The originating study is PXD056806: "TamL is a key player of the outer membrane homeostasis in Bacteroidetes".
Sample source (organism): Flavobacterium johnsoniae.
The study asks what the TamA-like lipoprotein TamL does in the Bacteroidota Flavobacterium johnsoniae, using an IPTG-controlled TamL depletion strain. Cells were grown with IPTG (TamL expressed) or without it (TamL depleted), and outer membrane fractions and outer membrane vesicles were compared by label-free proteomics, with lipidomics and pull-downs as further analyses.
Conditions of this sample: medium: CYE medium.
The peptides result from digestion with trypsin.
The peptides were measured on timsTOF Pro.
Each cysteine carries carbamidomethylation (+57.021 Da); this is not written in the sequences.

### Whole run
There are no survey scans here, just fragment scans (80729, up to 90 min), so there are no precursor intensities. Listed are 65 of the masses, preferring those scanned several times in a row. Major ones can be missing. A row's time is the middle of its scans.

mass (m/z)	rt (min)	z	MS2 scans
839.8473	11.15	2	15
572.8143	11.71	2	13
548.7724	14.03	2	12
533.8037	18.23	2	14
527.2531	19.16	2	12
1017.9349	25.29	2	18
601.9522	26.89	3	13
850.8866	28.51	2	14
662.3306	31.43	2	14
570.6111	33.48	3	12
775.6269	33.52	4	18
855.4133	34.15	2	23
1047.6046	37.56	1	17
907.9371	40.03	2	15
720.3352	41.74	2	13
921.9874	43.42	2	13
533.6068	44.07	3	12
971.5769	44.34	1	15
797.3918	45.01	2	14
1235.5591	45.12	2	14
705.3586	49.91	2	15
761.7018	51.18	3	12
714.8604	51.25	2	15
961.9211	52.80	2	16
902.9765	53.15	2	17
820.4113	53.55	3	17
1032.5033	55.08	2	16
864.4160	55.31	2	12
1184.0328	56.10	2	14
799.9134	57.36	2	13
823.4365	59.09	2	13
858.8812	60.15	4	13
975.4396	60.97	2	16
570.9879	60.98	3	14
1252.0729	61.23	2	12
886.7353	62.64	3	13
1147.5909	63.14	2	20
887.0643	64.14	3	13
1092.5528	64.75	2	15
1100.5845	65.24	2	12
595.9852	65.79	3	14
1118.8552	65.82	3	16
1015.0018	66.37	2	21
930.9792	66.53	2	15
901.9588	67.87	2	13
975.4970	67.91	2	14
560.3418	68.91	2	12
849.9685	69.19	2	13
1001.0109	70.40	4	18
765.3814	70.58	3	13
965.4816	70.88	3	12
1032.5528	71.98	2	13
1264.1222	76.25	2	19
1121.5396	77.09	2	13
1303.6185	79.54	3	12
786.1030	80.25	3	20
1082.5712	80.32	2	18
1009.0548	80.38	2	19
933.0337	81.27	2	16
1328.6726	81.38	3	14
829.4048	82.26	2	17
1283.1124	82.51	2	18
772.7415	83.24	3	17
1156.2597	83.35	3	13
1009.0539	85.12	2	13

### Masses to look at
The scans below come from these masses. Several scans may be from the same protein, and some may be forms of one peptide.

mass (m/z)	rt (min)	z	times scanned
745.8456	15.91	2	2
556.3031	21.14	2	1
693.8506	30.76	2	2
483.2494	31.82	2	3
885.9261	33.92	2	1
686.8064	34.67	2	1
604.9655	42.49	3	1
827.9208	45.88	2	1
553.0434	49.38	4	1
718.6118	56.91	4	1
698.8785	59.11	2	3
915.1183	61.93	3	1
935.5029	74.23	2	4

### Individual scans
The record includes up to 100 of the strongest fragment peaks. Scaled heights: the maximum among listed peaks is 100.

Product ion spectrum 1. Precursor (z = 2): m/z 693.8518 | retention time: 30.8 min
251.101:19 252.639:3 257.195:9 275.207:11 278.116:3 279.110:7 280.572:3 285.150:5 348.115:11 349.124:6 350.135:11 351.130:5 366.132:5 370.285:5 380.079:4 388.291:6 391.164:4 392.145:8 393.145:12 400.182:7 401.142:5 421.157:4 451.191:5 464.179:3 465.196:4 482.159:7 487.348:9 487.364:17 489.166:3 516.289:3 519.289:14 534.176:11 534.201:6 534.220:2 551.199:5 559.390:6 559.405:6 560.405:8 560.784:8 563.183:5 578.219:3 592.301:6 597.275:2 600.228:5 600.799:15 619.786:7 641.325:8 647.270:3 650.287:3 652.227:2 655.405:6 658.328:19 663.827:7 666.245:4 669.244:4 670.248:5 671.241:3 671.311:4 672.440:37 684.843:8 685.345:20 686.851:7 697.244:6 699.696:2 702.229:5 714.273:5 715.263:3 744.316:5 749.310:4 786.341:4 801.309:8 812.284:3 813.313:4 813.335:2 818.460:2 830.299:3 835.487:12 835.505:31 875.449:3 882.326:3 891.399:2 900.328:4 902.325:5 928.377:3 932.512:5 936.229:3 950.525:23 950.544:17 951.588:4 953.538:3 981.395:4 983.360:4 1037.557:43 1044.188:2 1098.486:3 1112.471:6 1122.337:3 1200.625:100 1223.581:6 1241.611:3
Explained peaks: y2 = 275.207; y3 = 388.291; y4 = 487.364; y6 = 672.440; y7 = 835.505; y8 = 950.525; y9 = 1037.557; y9 2+ = 519.289; y10 = 1200.625; y11 2+ = 658.328; b3 = 350.135; b6 = 715.263; b8 = 900.328; b10 = 1112.471; y2-H2O = 257.195; y6-NH3 = 655.405; y8-H2O = 932.512; y10-NH3 2+ = 592.301; b5-H2O = 534.176; b6-H2O = 697.244; b7-NH3 = 812.284; b8-H2O = 882.326; b9-H2O = 981.395; b11-NH3 = 1223.581; parent-H2O 2+ = 684.843; parent-NH3 2+ = 685.345; int YS = 251.101; int DYS = 366.132; int DYNA = 464.179
Candidates:
- ADYSDYNAVIKK, secure, 99%
Protein: Hypothetical lipoprotein (Fjoh_2342, A5FHF7)

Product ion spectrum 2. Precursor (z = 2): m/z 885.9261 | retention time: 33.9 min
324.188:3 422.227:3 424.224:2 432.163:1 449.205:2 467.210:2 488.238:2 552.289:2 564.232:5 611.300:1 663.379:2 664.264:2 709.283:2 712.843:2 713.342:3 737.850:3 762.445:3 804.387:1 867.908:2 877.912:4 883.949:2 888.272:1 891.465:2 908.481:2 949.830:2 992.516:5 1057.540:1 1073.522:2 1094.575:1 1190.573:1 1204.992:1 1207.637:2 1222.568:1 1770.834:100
Explained peaks: y4 = 422.227; y6 = 663.379; y7 = 762.445; y8 = 891.465; y9 = 992.516; y11 = 1207.637; y15 2+ = 804.387; b4 = 449.205; b5 = 564.232; y11-NH3 = 1190.573
Candidates:
- YPSTN(+0.98)NTTEVIQSTSK, secure, 98%
Protein: Peptidoglycan hydrolase (Fjoh_1913, A5FIM2)

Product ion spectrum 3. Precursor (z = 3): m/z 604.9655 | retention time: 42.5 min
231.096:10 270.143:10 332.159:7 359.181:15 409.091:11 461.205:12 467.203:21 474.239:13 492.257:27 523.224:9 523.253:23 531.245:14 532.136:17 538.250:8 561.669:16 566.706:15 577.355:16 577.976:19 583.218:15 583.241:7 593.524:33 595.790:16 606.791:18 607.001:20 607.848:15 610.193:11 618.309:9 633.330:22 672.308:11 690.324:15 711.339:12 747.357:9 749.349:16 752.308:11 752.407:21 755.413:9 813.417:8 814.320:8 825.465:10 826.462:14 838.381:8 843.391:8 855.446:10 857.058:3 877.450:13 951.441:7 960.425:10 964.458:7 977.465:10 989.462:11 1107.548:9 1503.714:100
Explained peaks: y7 = 960.425; y8 2+ = 531.245; y12 2+ = 747.357; b4 = 492.257; b6 = 752.407; b12 = 1503.714; b4-H2O = 474.239
Candidates:
- RYATLFTYEKDDYK, probable, 90%
Protein: Peptidoglycan hydrolase (Fjoh_1913, A5FIM2)

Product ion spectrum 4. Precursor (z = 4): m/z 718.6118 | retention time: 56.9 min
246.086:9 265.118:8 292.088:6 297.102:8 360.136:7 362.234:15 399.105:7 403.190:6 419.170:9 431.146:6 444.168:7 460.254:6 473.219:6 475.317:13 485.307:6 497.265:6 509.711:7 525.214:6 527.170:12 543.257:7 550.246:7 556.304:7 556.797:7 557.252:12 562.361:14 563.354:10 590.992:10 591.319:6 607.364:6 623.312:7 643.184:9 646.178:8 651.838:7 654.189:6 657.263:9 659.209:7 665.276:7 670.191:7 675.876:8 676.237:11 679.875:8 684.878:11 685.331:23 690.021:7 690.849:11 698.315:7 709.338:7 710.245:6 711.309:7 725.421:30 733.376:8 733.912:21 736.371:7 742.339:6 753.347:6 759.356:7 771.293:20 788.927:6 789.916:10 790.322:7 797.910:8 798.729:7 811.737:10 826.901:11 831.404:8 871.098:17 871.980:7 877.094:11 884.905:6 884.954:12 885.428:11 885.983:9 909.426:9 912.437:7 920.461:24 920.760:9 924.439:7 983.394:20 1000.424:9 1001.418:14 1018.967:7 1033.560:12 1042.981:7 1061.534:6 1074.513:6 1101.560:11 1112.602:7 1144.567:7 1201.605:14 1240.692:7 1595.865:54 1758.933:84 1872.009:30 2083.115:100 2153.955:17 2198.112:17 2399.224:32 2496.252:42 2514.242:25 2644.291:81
Explained peaks: y3 = 362.234; y4 = 475.317; y5 = 562.361; y6 = 725.421; y10 2+ = 556.304; y13 2+ = 733.912; y14 = 1595.865; y15 = 1758.933; y16 = 1872.009; y18 = 2083.115; y19 = 2198.112; y19 3+ = 733.376; y21 = 2399.224; y23 = 2644.291; b4 = 473.219; b9 = 1000.424; b16 2+ = 909.426; y12-NH3 2+ = 675.876; y14-NH3 2+ = 789.916; y18-NH3 2+ = 1033.560; y22-NH3 = 2496.252; b6-NH3 = 657.263; b9-NH3 = 983.394; int NMN = 360.136
Candidates:
- INMNSNDPNLYEVQKGDTLYSISKK, secure, 99%
Protein: Peptidoglycan hydrolase (Fjoh_1913, A5FIM2)

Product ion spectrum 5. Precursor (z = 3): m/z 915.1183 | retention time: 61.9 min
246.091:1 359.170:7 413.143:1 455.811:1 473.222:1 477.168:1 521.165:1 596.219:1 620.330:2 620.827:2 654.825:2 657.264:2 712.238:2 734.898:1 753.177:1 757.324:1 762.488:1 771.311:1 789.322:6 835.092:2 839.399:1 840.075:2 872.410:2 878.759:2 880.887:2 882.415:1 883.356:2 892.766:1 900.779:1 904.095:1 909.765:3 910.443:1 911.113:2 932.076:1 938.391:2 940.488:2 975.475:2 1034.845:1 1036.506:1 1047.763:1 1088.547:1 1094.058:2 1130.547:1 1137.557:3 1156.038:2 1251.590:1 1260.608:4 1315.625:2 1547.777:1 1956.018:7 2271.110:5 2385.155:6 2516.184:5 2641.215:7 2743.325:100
Against scan 4, the neutral mass is about 128.09 Da lighter. Recurring here: that scan's b4. Shifted by that mass: scan 4's y21 to 2271.110 (y20 here), y23 to 2516.184 (y22 here).
Explained peaks: y11 2+ = 620.330; y20 = 2271.110; y21 = 2385.155; y22 = 2516.184; y22 3+ = 839.399; y23 2+ = 1315.625; b3 = 359.170; b4 = 473.222; b7 = 789.322; b6-NH3 = 657.264; b7-H2O = 771.311; b15-NH3 2+ = 872.410; parent = 2743.325; y11 2+ isotope = 620.827
Candidates:
- INMNSNDPNLYEVQKGDTLYSISK, probable, 90%
Protein: Peptidoglycan hydrolase (Fjoh_1913, A5FIM2)

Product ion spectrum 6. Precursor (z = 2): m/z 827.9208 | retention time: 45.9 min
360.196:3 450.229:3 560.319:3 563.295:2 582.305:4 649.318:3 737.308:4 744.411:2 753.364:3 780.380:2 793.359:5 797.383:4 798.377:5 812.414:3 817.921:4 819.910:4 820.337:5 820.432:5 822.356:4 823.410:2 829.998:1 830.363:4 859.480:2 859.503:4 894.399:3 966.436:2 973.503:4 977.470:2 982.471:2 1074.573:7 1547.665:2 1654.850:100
Explained peaks: y3 = 360.196; y5 = 560.319; y9 = 973.503; y10 = 1074.573; b7 = 797.383; b9 = 982.471; b5-H2O = 563.295; b8-NH3 = 894.399; parent = 1654.850
Candidates:
- (-17.03)-QKNNLTDNAISIGQR, probable, 90%
Protein: Peptidoglycan hydrolase (Fjoh_1913, A5FIM2)

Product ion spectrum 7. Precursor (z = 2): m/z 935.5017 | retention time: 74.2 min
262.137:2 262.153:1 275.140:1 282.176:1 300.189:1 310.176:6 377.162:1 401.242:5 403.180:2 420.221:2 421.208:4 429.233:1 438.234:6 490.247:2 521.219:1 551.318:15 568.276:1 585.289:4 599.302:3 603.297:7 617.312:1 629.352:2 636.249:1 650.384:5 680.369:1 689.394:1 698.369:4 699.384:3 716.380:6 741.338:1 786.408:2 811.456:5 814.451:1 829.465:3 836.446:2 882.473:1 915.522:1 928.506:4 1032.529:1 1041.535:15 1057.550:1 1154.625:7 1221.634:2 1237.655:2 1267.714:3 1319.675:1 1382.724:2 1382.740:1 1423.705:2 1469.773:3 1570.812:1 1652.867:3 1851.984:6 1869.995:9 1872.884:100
Explained peaks: y2 = 310.176; y3 = 438.234; y4 = 551.318; y5 = 650.384; y8 = 1041.535; y9 = 1154.625; y10 = 1267.714; y11 = 1382.724; y12 = 1469.773; y13 = 1570.812; b3 = 300.189; b4 = 401.242; b6 = 603.297; b7 = 716.380; b8 = 829.465; b10 = 1057.550; b12 = 1319.675; y3-H2O = 420.221; y3-NH3 = 421.208; y14-NH3 = 1652.867; b3-H2O = 282.176; b6-H2O = 585.289; b7-H2O = 698.369; b8-H2O = 811.456; parent = 1869.995; int VTSD = 403.180; int SDLI = 429.233
Candidates:
- TVVTSDLINNYVLQYK, secure, 99%
Protein: Peptidoglycan hydrolase (Fjoh_1913, A5FIM2)

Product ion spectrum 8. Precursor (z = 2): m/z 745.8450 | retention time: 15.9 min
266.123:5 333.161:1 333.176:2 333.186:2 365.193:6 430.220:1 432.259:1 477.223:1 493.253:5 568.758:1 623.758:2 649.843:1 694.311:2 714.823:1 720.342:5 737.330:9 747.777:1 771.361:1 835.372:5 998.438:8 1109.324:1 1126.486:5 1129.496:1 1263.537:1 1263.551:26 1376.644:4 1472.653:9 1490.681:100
Explained peaks: y3 = 333.186; y4 = 432.259; y6 = 720.342; y7 = 835.372; y8 = 998.438; y9 = 1126.486; y10 = 1263.551; y11 = 1376.644; b3 = 365.193; b4 = 493.253; y10-NH3 2+ = 623.758; parent-NH3 2+ = 737.330; parent = 1490.681
Candidates:
- NLHQYDCQVTGR, secure, 99%
Protein: Peptidoglycan hydrolase (Fjoh_1913, A5FIM2)

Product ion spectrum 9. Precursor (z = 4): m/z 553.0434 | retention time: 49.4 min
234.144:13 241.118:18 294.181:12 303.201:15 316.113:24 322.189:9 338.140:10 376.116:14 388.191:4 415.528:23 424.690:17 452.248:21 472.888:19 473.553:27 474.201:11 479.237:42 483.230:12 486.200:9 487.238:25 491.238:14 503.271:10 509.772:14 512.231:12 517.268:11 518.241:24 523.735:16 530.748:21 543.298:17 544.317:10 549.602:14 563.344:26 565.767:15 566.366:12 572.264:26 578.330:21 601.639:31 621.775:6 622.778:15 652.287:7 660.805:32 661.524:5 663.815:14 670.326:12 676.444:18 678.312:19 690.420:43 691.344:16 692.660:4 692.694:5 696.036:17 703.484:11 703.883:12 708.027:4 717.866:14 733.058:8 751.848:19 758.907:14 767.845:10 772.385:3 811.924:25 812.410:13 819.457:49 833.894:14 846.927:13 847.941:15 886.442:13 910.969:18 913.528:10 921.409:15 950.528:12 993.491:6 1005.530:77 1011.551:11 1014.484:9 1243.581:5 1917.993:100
Explained peaks: y3 = 303.201; y5 = 563.344; y6 = 676.444; y10 2+ = 578.330; y15 2+ = 846.927; y16 2+ = 910.969; y17 = 1917.993; b4 = 517.268; b14 3+ = 549.602; y13-H2O 2+ = 758.907
Candidates:
- KYPQASESYRDHALFLVGK, probable, 90%
Protein: Peptidoglycan hydrolase (Fjoh_1913, A5FIM2)

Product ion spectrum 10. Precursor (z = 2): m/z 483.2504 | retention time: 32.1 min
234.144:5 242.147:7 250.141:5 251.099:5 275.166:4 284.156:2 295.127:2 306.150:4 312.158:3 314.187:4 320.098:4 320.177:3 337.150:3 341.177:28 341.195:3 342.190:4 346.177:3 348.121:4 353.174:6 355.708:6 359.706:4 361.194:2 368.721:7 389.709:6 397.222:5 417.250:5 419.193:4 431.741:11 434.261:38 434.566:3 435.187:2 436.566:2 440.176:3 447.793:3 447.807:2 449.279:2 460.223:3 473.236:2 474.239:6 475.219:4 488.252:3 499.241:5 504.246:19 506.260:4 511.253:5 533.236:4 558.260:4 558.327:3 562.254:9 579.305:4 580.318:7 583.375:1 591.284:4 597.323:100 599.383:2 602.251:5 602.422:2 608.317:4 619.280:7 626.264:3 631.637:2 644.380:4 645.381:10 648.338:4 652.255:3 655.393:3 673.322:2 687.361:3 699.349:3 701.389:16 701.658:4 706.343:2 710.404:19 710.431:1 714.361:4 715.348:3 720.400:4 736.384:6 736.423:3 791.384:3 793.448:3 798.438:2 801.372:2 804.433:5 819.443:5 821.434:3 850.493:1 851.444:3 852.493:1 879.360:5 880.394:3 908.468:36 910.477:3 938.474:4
Explained peaks: y2 = 234.144; y4 = 434.261; y5 = 597.323; y6 = 710.404; y6 2+ = 355.708; y7 = 793.448; y7 2+ = 397.222; y8 = 908.468; b6 = 619.280; y5-H2O = 579.305; b8-H2O = 801.372; parent-H2O 2+ = 474.239; int DT(-18.01)LY = 475.219
Candidates:
- GDT(-18.01)LYSISK, favoured, 80%
- GD(-18.01)TLYSISK, outside chance, 10%
The site of the modification is ambiguous.
Protein: Peptidoglycan hydrolase (Fjoh_1913, A5FIM2)

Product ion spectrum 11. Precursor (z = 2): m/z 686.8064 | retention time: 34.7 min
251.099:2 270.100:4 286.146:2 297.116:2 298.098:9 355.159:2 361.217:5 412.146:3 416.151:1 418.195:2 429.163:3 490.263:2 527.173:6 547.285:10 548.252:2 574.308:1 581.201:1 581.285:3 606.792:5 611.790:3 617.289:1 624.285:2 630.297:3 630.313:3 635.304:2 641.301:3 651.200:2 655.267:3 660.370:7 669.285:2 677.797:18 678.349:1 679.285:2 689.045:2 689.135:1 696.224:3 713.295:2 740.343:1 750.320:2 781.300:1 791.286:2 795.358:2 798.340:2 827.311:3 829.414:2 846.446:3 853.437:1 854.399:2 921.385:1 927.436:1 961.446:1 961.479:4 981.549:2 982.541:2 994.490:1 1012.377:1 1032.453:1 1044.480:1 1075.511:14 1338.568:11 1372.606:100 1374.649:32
Explained peaks: y3 = 361.217; y4 = 490.263; y5 = 547.285; y6 = 660.370; y7 = 846.446; y8 = 961.479; y9 = 1075.511; y10 2+ = 606.792; b2 = 298.098; b3 = 412.146; b4 = 527.173; y7-NH3 = 829.414; b5-NH3 = 696.224; a2 = 270.100; parent-H2O 2+ = 677.797; parent = 1372.606
Candidates:
- CHNDWLGESVR, secure, 99%
Protein: Peptidoglycan hydrolase (Fjoh_1913, A5FIM2)

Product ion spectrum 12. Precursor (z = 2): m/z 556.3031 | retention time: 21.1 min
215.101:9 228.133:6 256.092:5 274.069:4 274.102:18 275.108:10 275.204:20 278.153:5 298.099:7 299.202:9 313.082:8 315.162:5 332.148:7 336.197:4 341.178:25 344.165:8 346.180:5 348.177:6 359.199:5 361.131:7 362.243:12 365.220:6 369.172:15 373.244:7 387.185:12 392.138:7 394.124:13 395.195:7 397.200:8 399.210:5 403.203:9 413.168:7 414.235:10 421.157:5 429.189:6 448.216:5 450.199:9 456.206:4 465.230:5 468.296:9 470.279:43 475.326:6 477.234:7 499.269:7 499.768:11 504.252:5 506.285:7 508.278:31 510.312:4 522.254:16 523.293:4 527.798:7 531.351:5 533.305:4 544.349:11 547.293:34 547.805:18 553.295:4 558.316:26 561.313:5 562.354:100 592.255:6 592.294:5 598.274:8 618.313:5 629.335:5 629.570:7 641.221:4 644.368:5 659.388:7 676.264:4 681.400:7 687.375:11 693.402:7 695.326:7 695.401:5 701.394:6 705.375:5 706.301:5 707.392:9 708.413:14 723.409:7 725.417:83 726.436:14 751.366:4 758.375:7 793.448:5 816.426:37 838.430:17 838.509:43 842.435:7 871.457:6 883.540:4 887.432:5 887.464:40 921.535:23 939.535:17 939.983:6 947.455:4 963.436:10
Relative to scan 4, this peptide measures about 1759.83 Da lighter. Shared peaks include that scan's y3, y4, y5 and y6.
Explained peaks: y2 = 275.204; y3 = 362.243; y4 = 475.326; y5 = 562.354; y6 = 725.417; y7 = 838.509; y8 = 939.535; y8 2+ = 470.279; y9 2+ = 527.798; b3 = 274.102; b4 = 387.185; y5-H2O = 544.349; y8-H2O = 921.535; b3-H2O = 256.092; b4-H2O = 369.172; parent-H2O 2+ = 547.293; int TLYS = 465.230
Candidates:
- GDTLYSISKK, secure, 99%
Protein: Peptidoglycan hydrolase (Fjoh_1913, A5FIM2)

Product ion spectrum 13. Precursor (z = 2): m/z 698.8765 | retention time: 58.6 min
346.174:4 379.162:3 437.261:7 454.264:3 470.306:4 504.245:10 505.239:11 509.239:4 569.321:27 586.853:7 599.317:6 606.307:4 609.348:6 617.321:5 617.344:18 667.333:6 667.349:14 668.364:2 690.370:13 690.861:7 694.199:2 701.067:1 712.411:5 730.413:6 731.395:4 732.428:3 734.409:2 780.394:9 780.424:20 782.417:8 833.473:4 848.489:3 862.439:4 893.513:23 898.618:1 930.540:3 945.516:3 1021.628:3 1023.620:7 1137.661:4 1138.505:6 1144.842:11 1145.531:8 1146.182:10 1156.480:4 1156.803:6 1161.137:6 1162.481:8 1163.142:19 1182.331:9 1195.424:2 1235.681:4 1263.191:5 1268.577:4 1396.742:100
Explained peaks: y5 = 667.349; y6 = 780.424; y7 = 893.513; y10 2+ = 617.344; b4 = 504.245; b6 = 730.413; b5-H2O = 599.317; parent-NH3 2+ = 690.370; parent = 1396.742; int PDKL = 454.264
Candidates:
- YPDKLISYIER, probable, 90%
Protein: Peptidoglycan hydrolase (Fjoh_1913, A5FIM2)

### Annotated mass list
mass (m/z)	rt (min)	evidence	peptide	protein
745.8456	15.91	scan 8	NLHQYDCQVTGR	Peptidoglycan hydrolase (A5FIM2)
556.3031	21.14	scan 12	GDTLYSISKK	Peptidoglycan hydrolase (A5FIM2)
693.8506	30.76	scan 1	ADYSDYNAVIKK	Hypothetical lipoprotein (A5FHF7)
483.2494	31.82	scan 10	GDT(-18.01)LYSISK (site uncertain)	Peptidoglycan hydrolase (A5FIM2)
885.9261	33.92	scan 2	YPSTN(+0.98)NTTEVIQSTSK	Peptidoglycan hydrolase (A5FIM2)
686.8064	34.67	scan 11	CHNDWLGESVR	Peptidoglycan hydrolase (A5FIM2)
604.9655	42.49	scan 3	RYATLFTYEKDDYK	Peptidoglycan hydrolase (A5FIM2)
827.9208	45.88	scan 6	(-17.03)-QKNNLTDNAISIGQR	Peptidoglycan hydrolase (A5FIM2)
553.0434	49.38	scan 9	KYPQASESYRDHALFLVGK	Peptidoglycan hydrolase (A5FIM2)
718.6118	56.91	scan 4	INMNSNDPNLYEVQKGDTLYSISKK	Peptidoglycan hydrolase (A5FIM2)
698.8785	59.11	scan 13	YPDKLISYIER	Peptidoglycan hydrolase (A5FIM2)
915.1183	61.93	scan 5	INMNSNDPNLYEVQKGDTLYSISK	Peptidoglycan hydrolase (A5FIM2)
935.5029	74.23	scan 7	TVVTSDLINNYVLQYK	Peptidoglycan hydrolase (A5FIM2)

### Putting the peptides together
- Scans 2, 3, 4, 5, 6, 7, 8, 9, 10, 11, 12 and 13: 12 peptides of Peptidoglycan hydrolase (Fjoh_1913, A5FIM2). These scans cover residues 52-83, 127-137, 149-167, 169-182, 199-209, 211-222, 246-270 and 280-294 of its 298 residues.